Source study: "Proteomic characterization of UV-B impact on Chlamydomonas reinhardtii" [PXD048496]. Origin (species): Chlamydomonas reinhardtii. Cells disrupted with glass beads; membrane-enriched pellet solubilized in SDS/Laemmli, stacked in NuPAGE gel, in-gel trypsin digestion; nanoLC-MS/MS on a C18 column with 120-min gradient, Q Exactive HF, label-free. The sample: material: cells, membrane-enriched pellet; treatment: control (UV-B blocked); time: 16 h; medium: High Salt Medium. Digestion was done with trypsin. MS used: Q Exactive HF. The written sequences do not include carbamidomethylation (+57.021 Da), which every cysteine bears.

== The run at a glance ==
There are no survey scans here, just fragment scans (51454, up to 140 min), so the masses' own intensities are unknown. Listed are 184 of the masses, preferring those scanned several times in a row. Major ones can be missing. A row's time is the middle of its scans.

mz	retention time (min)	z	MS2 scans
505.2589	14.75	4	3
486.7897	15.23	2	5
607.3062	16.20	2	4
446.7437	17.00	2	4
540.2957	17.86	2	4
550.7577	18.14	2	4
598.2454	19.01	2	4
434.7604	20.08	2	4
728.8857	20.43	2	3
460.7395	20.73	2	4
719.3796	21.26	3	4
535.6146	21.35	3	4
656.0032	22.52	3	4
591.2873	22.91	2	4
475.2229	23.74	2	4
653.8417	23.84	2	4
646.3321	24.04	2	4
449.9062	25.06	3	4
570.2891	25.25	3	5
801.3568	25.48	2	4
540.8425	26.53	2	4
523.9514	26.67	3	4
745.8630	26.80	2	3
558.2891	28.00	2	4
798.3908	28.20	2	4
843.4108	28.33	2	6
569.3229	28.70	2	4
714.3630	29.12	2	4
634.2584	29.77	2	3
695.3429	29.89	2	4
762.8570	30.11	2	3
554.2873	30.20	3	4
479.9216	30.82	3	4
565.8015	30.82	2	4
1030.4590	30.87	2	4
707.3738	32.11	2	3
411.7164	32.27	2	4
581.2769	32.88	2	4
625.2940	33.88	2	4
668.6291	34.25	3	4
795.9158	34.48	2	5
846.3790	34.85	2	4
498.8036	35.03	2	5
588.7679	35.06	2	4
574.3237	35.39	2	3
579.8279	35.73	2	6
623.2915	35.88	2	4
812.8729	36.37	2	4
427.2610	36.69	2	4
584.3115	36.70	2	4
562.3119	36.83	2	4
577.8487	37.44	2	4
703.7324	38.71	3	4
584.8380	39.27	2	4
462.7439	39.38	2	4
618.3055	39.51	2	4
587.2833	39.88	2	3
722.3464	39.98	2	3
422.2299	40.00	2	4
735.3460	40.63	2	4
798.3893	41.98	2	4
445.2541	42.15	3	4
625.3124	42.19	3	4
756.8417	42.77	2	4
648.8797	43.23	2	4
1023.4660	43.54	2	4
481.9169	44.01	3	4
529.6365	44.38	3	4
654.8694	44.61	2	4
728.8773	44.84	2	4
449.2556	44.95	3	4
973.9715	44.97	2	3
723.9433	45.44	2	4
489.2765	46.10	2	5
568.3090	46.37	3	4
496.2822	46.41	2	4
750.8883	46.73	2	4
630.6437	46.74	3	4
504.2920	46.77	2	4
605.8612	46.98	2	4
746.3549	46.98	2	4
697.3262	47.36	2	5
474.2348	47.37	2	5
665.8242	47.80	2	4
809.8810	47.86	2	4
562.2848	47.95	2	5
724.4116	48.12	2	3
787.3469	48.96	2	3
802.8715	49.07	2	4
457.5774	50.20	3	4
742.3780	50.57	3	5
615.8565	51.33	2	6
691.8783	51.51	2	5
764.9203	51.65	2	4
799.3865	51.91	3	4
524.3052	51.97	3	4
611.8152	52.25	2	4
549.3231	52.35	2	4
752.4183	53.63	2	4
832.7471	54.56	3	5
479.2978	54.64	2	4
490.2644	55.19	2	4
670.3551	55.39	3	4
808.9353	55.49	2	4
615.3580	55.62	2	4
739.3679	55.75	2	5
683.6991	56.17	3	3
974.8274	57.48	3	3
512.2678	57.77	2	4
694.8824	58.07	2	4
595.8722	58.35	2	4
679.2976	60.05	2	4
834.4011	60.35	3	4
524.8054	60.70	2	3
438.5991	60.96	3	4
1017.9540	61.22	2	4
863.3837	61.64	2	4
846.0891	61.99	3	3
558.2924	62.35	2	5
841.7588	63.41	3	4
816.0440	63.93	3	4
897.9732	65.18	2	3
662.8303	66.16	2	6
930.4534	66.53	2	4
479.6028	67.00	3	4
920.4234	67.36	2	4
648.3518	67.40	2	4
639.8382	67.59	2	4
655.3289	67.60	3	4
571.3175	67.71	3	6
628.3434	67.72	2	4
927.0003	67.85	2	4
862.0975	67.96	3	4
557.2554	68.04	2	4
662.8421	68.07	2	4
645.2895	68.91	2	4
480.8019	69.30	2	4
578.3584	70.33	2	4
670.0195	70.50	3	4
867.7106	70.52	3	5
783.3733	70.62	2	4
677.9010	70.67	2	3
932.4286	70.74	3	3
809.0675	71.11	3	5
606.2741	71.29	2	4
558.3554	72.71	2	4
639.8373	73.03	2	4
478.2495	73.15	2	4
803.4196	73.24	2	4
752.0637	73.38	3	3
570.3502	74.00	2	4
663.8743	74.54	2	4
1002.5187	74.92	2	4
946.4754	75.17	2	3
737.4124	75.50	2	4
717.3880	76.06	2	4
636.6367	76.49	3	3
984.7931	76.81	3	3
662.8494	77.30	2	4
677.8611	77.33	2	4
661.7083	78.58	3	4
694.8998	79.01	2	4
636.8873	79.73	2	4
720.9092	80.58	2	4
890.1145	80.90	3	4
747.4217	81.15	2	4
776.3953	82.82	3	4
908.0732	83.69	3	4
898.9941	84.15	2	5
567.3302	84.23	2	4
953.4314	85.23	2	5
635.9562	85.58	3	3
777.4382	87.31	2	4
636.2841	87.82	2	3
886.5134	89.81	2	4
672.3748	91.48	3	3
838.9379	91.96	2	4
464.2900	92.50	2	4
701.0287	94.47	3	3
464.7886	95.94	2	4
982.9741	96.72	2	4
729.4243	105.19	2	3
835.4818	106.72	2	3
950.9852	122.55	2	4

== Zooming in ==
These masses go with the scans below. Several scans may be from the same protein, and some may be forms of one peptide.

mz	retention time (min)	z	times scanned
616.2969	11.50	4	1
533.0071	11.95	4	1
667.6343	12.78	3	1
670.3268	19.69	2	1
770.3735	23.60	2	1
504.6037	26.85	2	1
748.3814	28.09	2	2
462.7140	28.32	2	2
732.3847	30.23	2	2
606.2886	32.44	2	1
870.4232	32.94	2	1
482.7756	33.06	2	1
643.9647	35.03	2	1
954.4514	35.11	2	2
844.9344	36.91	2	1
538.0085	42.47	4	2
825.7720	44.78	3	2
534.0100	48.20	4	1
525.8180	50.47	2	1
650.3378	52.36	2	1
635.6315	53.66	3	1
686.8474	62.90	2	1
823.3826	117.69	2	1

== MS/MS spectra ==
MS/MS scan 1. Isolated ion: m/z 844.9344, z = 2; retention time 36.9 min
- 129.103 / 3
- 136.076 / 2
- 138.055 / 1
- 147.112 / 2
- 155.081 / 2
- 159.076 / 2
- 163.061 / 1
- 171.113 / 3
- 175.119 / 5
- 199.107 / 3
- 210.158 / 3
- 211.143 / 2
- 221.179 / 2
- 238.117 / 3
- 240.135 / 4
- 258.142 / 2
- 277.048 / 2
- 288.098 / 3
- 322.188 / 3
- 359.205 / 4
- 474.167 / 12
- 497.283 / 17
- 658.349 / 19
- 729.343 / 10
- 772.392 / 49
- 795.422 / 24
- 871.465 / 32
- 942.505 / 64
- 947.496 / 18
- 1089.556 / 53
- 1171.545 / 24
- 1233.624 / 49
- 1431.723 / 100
Fragment ions: b2 at 159.08; int. AV at 171.11; y1 at 175.12; int. PT at 199.11; b3-H2O at 240.14; b3 at 258.14; y6 at 658.35; b8-H2O at 729.34; y7 at 772.39; y8 at 871.47; y9 at 942.51; y10 at 1089.56; y12 at 1233.62; y14 at 1431.72
Top candidate: TGVPTGSFAVNPVTGER (very high, 99%)

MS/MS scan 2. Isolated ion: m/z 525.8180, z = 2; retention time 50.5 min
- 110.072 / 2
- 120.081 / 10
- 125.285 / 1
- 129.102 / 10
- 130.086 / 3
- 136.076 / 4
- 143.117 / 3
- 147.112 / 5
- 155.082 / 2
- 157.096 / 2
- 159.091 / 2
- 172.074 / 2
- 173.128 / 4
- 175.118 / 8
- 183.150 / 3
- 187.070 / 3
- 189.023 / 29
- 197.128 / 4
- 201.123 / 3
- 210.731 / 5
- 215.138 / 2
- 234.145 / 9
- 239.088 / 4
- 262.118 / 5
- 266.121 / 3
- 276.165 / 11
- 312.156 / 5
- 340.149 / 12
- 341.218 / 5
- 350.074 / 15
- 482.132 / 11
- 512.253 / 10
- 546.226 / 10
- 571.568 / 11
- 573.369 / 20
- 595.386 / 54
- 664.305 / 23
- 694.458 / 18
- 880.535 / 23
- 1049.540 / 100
Fragment ions: a2 at 143.12; y1 at 175.12; y5 at 595.39; y6 at 694.46; y8 at 880.54
Top candidate: GLGEVPLPLR (moderate, 70%)

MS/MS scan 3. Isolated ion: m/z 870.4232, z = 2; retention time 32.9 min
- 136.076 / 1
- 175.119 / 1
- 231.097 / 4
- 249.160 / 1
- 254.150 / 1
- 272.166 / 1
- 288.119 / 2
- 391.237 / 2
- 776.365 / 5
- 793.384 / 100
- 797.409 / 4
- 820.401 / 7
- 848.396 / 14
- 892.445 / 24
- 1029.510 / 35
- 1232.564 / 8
Fragment ions: immonium Y at 136.08; y1 at 175.12; int. TE at 231.10; a2 at 249.16; int. TEG at 288.12; y7-NH3 at 776.37; y7 at 793.38; a7 at 820.40; b7 at 848.40; y8 at 892.45; y9 at 1029.51
Top candidate: LYTEGFHVPAGETYR (high, 90%)

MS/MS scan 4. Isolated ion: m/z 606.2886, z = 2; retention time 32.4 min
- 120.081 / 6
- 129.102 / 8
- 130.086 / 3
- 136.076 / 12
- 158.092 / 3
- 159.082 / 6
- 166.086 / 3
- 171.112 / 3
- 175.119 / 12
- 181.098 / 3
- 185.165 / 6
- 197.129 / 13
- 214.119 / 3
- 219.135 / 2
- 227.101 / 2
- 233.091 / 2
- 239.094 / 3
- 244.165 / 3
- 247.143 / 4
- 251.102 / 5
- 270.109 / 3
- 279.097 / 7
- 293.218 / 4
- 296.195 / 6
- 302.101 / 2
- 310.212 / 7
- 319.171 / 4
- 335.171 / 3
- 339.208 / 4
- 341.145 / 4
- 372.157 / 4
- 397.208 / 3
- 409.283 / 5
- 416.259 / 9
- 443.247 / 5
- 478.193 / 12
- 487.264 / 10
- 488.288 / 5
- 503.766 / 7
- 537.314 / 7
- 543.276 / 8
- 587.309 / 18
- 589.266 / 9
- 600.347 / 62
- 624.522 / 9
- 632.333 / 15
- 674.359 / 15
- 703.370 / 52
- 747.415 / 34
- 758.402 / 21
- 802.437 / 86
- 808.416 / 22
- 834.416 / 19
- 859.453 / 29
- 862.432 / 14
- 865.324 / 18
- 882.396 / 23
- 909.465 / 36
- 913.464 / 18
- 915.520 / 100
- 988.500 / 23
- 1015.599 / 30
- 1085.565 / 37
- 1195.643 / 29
Fragment ions: immonium F at 120.08; immonium Y at 136.08; y1-NH3 at 158.09; y1 at 175.12; a2 at 251.10; b2 at 279.10; y3 at 319.17; y6 at 600.35; y7 at 747.42; y8 at 862.43
Top candidate: YDADFPAISGR (very high, 99%)

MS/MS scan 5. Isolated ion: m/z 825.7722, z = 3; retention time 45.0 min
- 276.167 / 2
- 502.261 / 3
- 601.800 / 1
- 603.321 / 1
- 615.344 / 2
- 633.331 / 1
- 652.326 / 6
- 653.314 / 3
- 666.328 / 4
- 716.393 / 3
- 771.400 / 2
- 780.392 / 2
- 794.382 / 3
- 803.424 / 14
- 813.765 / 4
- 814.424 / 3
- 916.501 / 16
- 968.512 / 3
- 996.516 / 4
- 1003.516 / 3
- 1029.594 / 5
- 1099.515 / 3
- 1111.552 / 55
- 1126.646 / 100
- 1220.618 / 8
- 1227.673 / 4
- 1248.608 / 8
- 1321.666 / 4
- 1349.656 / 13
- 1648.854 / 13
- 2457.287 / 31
Fragment ions: y2 at 276.17; y4 at 502.26; y5 at 615.34; b12-H2O(2+) at 666.33; y6 at 716.39; b14-H2O(2+) at 771.40; b14(2+) at 780.39; y7 at 803.42; y8 at 916.50; b9 at 996.52; y9 at 1029.59; b10 at 1111.55; y10 at 1126.65; a11 at 1220.62; b11 at 1248.61; a12 at 1321.67; b12 at 1349.66
Top candidate: FSNPRPSPIDHTPLLSTLPETR (very high, 99%)

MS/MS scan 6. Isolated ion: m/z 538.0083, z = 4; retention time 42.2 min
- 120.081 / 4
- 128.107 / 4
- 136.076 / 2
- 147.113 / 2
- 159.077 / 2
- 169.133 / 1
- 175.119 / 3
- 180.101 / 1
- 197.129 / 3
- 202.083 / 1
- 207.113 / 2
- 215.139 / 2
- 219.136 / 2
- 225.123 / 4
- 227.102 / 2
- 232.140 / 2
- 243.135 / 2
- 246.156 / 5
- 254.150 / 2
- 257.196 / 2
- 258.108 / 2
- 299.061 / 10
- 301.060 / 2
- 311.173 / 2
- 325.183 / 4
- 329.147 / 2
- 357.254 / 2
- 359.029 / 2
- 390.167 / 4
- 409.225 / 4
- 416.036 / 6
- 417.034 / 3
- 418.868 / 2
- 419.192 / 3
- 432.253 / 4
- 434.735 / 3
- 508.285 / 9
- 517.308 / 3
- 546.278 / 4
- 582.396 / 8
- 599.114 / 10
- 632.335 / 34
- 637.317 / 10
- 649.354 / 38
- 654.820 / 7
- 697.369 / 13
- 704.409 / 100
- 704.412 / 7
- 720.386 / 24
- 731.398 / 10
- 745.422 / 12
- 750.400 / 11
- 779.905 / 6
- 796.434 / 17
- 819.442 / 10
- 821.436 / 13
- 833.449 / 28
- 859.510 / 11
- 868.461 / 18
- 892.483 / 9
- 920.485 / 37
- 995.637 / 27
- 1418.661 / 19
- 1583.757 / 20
Fragment ions: immonium F at 120.08; b2 at 159.08; y1 at 175.12; y2 at 232.14; b3-H2O at 254.15; b4 at 419.19; y4 at 432.25; y8(2+) at 434.74; y6 at 632.34; y12(2+) at 654.82; y7 at 731.40; y8 at 868.46; y13-H2O at 1418.66; y14 at 1583.76
Top candidate: ASLM[+15.9949]FFQDSTHHVAESIGR (very high, 99%)

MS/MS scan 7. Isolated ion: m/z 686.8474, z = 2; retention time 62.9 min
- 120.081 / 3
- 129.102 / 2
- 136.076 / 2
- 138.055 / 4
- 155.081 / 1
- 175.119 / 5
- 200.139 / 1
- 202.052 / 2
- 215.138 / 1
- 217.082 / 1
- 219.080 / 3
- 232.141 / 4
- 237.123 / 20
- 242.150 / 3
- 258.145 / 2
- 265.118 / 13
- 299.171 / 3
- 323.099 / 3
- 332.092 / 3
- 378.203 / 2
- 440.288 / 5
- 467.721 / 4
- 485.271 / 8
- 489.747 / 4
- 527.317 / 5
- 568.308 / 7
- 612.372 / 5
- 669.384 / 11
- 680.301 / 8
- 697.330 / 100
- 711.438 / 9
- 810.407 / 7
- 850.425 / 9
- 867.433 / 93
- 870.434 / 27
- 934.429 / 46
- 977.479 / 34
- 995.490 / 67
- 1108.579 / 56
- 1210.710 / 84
Fragment ions: immonium F at 120.08; immonium Y at 136.08; y1 at 175.12; a2 at 237.12; int. LQ at 242.15; b2 at 265.12; int. LQG at 299.17; b3 at 378.20; y5-NH3 at 680.30; y5 at 697.33; y6 at 810.41; y7 at 867.43; y8-H2O at 977.48; y8 at 995.49; y9 at 1108.58
Top candidate: TYLQGLPYFDR (very high, 99%)

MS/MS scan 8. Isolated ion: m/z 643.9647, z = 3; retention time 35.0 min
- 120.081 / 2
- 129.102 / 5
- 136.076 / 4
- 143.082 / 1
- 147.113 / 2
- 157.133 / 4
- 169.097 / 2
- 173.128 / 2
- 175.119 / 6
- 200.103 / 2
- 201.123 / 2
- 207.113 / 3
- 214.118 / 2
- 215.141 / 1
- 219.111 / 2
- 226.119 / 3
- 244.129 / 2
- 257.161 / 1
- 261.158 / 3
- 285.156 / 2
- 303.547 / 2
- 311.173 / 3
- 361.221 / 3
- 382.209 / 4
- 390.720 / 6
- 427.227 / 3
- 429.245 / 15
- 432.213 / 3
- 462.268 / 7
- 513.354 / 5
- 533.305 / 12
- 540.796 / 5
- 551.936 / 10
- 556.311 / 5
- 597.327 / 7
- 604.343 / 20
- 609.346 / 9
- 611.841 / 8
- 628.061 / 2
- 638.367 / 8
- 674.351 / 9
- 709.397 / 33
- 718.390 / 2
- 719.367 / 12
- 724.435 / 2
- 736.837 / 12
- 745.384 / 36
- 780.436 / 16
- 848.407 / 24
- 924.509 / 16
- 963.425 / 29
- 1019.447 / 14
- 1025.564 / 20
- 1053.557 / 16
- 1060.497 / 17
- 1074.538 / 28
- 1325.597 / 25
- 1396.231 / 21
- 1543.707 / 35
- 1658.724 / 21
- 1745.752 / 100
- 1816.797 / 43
Fragment ions: none
Top candidate: unknown

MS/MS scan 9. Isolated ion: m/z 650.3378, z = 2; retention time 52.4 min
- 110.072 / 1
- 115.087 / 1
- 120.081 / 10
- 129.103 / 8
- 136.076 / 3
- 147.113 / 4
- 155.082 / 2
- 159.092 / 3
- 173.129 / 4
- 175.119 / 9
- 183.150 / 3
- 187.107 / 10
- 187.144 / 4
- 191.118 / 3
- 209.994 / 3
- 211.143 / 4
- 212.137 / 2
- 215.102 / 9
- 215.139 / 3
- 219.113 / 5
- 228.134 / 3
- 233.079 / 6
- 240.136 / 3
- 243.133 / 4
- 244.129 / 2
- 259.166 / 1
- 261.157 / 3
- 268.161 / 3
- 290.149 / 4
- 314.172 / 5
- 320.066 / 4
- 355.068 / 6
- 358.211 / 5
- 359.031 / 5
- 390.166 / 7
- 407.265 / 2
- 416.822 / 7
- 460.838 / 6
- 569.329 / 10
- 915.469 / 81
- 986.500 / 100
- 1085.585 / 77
Fragment ions: none
Top candidate: no confident match

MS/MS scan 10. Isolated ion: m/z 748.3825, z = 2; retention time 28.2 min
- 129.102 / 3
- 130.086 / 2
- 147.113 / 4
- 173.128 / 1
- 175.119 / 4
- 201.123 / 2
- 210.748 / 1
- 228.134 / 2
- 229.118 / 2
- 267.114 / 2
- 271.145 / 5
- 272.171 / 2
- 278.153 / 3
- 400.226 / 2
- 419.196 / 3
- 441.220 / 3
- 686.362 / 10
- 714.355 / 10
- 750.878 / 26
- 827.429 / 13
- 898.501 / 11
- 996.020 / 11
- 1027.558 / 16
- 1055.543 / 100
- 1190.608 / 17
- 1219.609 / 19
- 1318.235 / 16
Fragment ions: y1-H2O at 129.10; y1-NH3 at 130.09; y1 at 147.11; a2 at 173.13; b2 at 201.12; int. IN at 228.13; int. VE at 229.12; y2 at 278.15; y3 at 441.22; a6 at 686.36; b6 at 714.36; b7 at 827.43; a9 at 1027.56; b9 at 1055.54
Top candidate: SINRDQLVEYMK (very high, 99%)

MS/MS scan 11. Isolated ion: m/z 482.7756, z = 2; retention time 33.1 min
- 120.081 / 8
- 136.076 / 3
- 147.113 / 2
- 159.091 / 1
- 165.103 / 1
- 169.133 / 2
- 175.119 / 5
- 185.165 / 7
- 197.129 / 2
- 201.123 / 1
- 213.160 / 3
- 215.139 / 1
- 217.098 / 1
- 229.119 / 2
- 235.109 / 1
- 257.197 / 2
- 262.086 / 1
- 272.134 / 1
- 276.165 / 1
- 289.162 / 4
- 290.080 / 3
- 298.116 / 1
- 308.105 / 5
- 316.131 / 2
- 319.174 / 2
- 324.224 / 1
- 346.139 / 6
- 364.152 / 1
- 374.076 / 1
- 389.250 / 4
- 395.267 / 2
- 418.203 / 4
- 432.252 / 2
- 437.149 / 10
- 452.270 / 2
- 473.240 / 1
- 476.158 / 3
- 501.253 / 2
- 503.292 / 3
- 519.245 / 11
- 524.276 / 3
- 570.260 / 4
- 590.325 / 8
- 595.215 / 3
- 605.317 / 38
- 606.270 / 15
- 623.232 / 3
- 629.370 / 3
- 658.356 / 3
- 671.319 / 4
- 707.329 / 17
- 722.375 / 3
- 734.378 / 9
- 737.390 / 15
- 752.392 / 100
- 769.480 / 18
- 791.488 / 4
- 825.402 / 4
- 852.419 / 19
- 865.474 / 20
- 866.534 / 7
Fragment ions: immonium F at 120.08; y1 at 175.12; a2 at 185.17; int. IT-H2O at 197.13; b2 at 213.16; int. IT at 215.14; int. FS-H2O at 217.10; int. FS at 235.11; y2 at 276.17; int. FSE-H2O at 346.14; int. FSE at 364.15; y3 at 389.25; y5 at 605.32; y6-H2O at 734.38; y6 at 752.39; y7 at 865.47
Top candidate: VLFSEITR (very high, 99%)

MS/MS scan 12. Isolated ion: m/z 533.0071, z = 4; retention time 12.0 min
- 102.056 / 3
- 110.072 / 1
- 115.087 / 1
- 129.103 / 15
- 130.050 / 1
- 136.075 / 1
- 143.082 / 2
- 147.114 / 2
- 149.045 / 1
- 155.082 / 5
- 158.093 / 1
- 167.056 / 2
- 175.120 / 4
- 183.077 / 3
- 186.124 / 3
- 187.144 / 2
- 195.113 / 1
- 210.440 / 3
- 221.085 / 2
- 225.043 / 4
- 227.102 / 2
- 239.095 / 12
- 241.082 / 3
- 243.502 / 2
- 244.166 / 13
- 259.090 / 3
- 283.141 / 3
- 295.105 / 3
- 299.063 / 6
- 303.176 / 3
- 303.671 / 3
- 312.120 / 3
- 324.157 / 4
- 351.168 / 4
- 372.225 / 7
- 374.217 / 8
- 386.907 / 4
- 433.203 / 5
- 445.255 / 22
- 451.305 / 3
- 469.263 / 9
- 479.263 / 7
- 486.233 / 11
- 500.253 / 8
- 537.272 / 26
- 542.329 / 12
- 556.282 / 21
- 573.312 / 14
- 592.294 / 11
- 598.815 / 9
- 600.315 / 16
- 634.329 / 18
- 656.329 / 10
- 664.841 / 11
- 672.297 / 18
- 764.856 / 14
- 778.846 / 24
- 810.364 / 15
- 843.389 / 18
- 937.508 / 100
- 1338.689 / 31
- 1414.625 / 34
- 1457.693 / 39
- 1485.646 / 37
Fragment ions: immonium E at 102.06; int. AA-CO at 115.09; int. AA at 143.08; y1-NH3 at 158.09; y1 at 175.12; b2 at 186.12; b4-NH3 at 283.14; y2 at 303.18; y3 at 374.22; y4 at 445.26; b6 at 486.23; y5-NH3 at 556.28; y5 at 573.31; y12(2+) at 600.32; y13-NH3(2+) at 656.33; y13(2+) at 664.84; b8 at 672.30; b17(2+) at 778.85; b15 at 1414.63; y14 at 1457.69; b16 at 1485.65
Top candidate: KGGGADADEEAARGEAAQAAQR (very high, 99%)

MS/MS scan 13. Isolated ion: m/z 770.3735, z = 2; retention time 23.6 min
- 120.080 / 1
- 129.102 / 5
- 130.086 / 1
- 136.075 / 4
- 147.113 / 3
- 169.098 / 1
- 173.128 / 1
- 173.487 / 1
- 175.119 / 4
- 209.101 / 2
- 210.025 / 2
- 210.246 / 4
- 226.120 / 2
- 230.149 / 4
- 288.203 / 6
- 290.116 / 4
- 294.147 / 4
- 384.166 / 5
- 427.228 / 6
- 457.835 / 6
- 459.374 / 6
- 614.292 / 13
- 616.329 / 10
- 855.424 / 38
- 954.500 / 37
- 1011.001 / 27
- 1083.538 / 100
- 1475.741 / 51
Fragment ions: y1-H2O at 129.10; y1-NH3 at 130.09; immonium Y at 136.08; y1 at 147.11; y2-CH4SO at 230.15; y2 at 294.15; b5 at 614.29; b7 at 855.42; b8 at 954.50; b9 at 1083.54
Top candidate: [+27.9949]-SINRDQLVEYM[+15.9949]K (high, 85%)

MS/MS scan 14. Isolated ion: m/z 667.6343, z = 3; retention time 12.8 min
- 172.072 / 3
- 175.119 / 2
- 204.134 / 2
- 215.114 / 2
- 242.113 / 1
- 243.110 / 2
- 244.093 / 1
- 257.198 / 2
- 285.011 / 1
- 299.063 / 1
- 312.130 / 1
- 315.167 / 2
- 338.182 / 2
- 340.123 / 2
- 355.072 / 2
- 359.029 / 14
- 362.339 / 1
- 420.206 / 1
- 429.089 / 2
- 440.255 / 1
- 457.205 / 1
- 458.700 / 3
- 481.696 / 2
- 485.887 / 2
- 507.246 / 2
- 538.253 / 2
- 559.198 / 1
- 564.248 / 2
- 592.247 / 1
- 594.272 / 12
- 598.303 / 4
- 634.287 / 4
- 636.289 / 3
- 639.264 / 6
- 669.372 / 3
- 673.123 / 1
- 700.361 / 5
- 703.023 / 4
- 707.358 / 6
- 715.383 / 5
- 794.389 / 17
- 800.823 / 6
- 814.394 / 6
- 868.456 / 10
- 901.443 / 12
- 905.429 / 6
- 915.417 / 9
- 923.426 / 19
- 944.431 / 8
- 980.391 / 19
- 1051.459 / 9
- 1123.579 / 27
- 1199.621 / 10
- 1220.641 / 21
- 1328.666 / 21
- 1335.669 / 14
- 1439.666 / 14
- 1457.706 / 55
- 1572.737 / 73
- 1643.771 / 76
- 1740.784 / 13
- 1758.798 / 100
Fragment ions: b3 at 172.07; y1 at 175.12; a4 at 215.11; b4 at 243.11; int. GAD at 244.09; b5-H2O at 340.12; y7 at 715.38; y9 at 901.44; y18(2+) at 915.42; y12 at 1199.62; y13 at 1328.67; y14 at 1457.71; y15 at 1572.74; y16 at 1643.77; y17-H2O at 1740.78; y17 at 1758.80
Top candidate: GGGADADEEAARGEAAQAAQR (high, 90%)

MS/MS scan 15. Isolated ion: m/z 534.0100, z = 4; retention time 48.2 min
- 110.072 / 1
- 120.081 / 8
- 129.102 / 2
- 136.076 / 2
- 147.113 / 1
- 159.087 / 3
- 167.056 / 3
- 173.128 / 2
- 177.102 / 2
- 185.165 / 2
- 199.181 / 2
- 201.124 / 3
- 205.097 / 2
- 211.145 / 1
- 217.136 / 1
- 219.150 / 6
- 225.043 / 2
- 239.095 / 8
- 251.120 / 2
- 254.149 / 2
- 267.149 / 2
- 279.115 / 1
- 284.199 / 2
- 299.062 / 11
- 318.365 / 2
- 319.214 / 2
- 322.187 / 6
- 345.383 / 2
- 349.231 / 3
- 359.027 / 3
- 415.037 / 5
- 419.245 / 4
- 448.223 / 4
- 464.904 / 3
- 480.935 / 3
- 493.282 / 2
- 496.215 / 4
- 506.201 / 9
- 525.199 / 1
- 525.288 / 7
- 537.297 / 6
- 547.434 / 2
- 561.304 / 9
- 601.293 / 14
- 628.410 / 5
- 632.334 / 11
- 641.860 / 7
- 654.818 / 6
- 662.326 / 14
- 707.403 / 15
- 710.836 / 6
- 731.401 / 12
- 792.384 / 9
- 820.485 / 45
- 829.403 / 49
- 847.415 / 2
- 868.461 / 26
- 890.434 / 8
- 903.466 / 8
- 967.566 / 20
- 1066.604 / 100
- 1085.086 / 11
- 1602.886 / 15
Compared with scan 6, the neutral mass is about 15.99 Da lighter. Recurring here: scan 6's y6, y7, y8 and y12(2+).
Fragment ions: immonium H at 110.07; immonium F at 120.08; b3-H2O at 254.15; y5 at 561.30; y6 at 632.33; y12(2+) at 654.82; y7 at 731.40; y14(2+) at 792.38; y8 at 868.46
Top candidate: ASLMFFQDSTHHVAESIGR (high, 90%)

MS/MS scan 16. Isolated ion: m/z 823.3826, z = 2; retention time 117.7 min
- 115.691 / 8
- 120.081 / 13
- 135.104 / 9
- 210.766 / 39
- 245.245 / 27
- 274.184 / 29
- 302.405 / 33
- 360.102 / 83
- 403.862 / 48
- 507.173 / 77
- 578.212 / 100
Fragment ions: none
Top candidate: unidentified

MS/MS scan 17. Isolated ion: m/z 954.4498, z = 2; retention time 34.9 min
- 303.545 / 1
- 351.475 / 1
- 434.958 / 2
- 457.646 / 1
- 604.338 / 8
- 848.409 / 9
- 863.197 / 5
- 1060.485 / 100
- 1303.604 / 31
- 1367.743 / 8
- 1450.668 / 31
Fragment ions: y6 at 604.34; b9 at 848.41; b11 at 1060.49; y13 at 1303.60; y14 at 1450.67
Top candidate: LASDAFGSVPDEDAATSVR (high, 90%)

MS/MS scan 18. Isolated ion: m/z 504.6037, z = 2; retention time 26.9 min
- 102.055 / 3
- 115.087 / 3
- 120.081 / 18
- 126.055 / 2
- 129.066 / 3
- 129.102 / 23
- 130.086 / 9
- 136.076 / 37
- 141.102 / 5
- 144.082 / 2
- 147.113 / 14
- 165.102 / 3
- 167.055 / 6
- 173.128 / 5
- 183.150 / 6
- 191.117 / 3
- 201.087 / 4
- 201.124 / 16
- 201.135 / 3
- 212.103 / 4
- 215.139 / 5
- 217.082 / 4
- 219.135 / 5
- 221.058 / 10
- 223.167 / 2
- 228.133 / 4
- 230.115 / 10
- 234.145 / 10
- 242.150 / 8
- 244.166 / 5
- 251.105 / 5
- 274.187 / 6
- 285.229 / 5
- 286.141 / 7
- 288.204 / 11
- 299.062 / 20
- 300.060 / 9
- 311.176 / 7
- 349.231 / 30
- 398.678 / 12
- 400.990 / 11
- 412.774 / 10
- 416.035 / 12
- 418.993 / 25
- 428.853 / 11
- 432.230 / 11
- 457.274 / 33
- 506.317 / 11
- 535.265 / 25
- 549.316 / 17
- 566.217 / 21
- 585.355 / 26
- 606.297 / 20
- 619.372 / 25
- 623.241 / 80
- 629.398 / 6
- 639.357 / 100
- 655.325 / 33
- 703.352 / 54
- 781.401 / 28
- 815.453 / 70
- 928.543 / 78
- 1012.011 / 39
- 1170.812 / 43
Fragment ions: none
Top candidate: unidentified

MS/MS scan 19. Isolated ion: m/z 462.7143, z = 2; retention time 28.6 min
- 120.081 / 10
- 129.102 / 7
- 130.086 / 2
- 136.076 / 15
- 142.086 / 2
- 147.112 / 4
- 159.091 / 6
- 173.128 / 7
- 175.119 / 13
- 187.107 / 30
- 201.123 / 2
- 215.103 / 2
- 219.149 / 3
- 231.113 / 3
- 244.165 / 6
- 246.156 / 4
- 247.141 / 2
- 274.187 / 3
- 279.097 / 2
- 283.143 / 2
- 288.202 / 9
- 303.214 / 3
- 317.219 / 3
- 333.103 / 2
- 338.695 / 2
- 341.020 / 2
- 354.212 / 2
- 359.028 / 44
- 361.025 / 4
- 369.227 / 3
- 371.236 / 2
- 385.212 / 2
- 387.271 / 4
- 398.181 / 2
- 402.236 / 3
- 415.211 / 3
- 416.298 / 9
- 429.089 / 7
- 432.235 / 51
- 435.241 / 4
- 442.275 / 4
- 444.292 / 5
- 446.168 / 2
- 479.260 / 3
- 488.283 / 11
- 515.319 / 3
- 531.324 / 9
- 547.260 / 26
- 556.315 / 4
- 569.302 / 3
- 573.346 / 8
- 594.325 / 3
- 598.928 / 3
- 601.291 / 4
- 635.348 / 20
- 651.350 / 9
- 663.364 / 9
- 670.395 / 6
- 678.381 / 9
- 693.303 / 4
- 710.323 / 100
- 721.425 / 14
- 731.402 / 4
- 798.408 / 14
Fragment ions: immonium Y at 136.08; immonium W at 159.09; y1 at 175.12; a2 at 187.11; b2 at 215.10; y2 at 246.16; int. YD at 279.10; y3-NH3 at 415.21; y3 at 432.24; y4 at 547.26; y5-NH3 at 693.30; y5 at 710.32
Top candidate: DVYDWAR (very high, 99%)

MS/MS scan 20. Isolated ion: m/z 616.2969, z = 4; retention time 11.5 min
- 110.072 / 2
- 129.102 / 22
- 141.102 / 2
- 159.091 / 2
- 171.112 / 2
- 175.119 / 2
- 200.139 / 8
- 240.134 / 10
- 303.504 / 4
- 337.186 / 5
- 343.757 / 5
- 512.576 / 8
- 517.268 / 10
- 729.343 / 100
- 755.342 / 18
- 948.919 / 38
Fragment ions: immonium H at 110.07; immonium W at 159.09; y1 at 175.12; b2 at 200.14; int. PAA at 240.13; y5 at 517.27; y7 at 729.34
Top candidate: AKPAAKPTWQGEESHDPDAAAER (low, 60%)

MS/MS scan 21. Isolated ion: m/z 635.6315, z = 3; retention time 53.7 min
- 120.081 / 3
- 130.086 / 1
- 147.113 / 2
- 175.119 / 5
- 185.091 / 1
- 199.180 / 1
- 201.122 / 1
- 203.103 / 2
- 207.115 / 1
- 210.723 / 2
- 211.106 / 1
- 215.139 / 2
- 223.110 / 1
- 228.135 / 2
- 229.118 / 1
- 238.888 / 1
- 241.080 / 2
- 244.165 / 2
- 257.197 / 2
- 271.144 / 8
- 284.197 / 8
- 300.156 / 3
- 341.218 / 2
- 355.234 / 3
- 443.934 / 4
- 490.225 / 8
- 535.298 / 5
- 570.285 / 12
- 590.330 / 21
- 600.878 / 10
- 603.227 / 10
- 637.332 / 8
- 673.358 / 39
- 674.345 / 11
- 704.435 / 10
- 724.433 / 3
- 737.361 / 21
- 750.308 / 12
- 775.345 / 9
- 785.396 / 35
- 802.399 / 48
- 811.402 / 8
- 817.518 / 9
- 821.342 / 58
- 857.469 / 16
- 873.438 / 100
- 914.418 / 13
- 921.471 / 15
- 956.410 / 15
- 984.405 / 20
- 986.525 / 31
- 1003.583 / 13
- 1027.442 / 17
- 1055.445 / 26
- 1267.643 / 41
Fragment ions: immonium F at 120.08; y1 at 175.12; y5 at 590.33; b5 at 603.23; y6-CH4SO at 673.36; y6 at 737.36; b6 at 750.31; b7 at 821.34; y8 at 921.47; a8 at 956.41; b8 at 984.41; a9 at 1027.44; b9 at 1055.45
Top candidate: DRSEDFAYAIM[+15.9949]SNLTR (very high, 99%)
Probably co-isolated: LGLIAQALGEER, charge 2, m/z 635.36; its peaks: b3 at 284.20; y4 at 490.23; y6 at 674.35; y8 at 873.44; y9 at 986.53

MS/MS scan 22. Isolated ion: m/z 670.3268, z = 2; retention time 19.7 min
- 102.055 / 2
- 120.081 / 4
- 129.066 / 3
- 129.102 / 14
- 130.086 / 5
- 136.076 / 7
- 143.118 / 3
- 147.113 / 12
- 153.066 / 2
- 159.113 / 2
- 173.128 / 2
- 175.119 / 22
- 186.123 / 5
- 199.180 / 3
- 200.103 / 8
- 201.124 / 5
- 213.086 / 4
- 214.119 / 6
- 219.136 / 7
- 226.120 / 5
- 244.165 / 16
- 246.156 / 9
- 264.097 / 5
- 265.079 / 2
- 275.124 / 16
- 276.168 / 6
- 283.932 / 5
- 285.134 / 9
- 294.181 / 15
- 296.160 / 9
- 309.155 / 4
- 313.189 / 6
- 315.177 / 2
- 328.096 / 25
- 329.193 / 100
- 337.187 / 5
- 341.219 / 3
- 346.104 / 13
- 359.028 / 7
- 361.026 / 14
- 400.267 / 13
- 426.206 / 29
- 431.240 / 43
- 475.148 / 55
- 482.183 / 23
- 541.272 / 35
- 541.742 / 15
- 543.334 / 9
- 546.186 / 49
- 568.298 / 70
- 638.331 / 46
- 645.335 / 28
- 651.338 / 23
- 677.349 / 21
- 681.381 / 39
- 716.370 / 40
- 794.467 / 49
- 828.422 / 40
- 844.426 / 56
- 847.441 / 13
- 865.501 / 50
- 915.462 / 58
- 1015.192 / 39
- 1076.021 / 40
Fragment ions: immonium E at 102.06; immonium F at 120.08; y1-H2O at 129.10; y1-NH3 at 130.09; y1 at 147.11; y2 at 294.18; b3-H2O at 328.10; b3 at 346.10; y3 at 431.24; b4 at 475.15; b5 at 546.19; y4 at 568.30; parent-CH4SO(2+) at 638.33; y5 at 681.38; y6 at 794.47; y7 at 865.50
Top candidate: [-17.0265]-QSM[+15.9949]EALIHHFK (very high, 99%)

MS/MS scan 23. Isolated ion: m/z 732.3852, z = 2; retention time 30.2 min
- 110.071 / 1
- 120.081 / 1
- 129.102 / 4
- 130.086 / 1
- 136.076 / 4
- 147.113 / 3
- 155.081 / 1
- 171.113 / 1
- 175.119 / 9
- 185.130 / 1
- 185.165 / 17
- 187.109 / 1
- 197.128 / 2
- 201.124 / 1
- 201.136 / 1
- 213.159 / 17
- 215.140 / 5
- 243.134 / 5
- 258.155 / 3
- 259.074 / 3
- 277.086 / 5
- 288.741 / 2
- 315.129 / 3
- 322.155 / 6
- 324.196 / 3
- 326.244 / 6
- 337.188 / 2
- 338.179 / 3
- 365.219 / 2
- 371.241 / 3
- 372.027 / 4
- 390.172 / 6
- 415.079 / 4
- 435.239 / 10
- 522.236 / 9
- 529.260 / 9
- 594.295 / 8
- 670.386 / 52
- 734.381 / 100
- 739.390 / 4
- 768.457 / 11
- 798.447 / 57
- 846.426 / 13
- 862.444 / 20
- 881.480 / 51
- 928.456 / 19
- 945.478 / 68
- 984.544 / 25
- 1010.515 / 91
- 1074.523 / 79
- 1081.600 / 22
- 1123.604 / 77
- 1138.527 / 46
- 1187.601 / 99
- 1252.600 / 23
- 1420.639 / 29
Fragment ions: y1 at 175.12; a2 at 185.17; b2 at 213.16; y2-CH4SO at 258.16; int. QGE at 315.13; y2 at 322.16; b3 at 326.24; y3-CH4SO at 371.24; int. LEM[+15.9949] at 390.17; y3 at 435.24; y6-CH4SO at 670.39; y6 at 734.38; y7-CH4SO at 798.45; y7 at 862.44; y8-CH4SO at 945.48; y9-CH4SO at 1074.52; y9 at 1138.53; y10-CH4SO at 1187.60
Top candidate: LVLEM[+15.9949]QGEIIM[+15.9949]R (very high, 99%)

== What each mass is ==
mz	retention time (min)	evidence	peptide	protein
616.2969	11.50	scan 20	AKPAAKPTWQGEESHDPDAAAER (uncertain)	RRM domain-containing protein (A0A2K3E2H4), if the peptide is right
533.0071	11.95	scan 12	KGGGADADEEAARGEAAQAAQR	RRM domain-containing protein (A0A2K3E2H4)
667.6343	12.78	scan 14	GGGADADEEAARGEAAQAAQR	RRM domain-containing protein (A0A2K3E2H4)
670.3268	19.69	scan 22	[-17.0265]-QSM[+15.9949]EALIHHFK	NADH dehydrogenase subunit 7 (Q6V9A8)
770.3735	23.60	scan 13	[+27.9949]-SINRDQLVEYM[+15.9949]K	mitochondrial processing peptidase (A8J5P7)
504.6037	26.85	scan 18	no label	-
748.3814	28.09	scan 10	SINRDQLVEYMK	mitochondrial processing peptidase (A8J5P7)
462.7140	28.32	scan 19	DVYDWAR	NADH dehydrogenase subunit 7 (Q6V9A8)
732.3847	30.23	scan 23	LVLEM[+15.9949]QGEIIM[+15.9949]R	NADH dehydrogenase subunit 7 (Q6V9A8)
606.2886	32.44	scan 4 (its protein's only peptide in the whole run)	YDADFPAISGR	DNA-directed RNA polymerases I, II, and III subunit RPABC3 (A0A2K3E2E7) (rests on one peptide)
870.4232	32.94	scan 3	LYTEGFHVPAGETYR	NADH dehydrogenase subunit 7 (Q6V9A8)
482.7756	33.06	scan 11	VLFSEITR	NADH dehydrogenase subunit 7 (Q6V9A8)
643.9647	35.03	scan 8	no label	-
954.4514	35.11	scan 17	LASDAFGSVPDEDAATSVR	mitochondrial processing peptidase (A8J5P7)
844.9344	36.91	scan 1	TGVPTGSFAVNPVTGER	leucine--tRNA ligase (A0A2K3D070)
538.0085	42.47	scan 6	ASLM[+15.9949]FFQDSTHHVAESIGR	mitochondrial processing peptidase (A8J5P7)
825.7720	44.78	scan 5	FSNPRPSPIDHTPLLSTLPETR	mitochondrial processing peptidase (A8J5P7)
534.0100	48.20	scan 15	ASLMFFQDSTHHVAESIGR	mitochondrial processing peptidase (A8J5P7)
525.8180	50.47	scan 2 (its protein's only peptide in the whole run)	GLGEVPLPLR (uncertain)	Small ribosomal subunit protein uS3 C-terminal domain-containing protein (A0A2K3D7R0), if the peptide is right (rests on one peptide)
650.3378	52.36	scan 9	no label	-
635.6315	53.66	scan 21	DRSEDFAYAIM[+15.9949]SNLTR	mitochondrial processing peptidase (A8J5P7)
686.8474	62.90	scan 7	TYLQGLPYFDR	NADH dehydrogenase subunit 7 (Q6V9A8)
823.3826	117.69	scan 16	no label	-

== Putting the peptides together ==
- Scans 3, 7, 11, 19, 22 and 23: 6 peptides of NADH dehydrogenase subunit 7 (CHLRE_09g405850v5, Q6V9A8). These scans cover residues 101-112, 132-142, 176-183, 247-253 and 377-402 of its 467 residues.
- Scans 5, 6, 10, 13, 15, 17 and 21: 5 peptides of mitochondrial processing peptidase (CHLRE_12g523850v5, A8J5P7). These scans cover residues 39-60, 222-233, 257-275, 378-393 and 412-430 of its 495 residues.
- Scans 12 and 14: 2 peptides of RRM domain-containing protein (CHLRE_02g104650v5, A0A2K3E2H4). These scans cover residues 269-290 of its 1185 residues. Scan 20 may belong here too.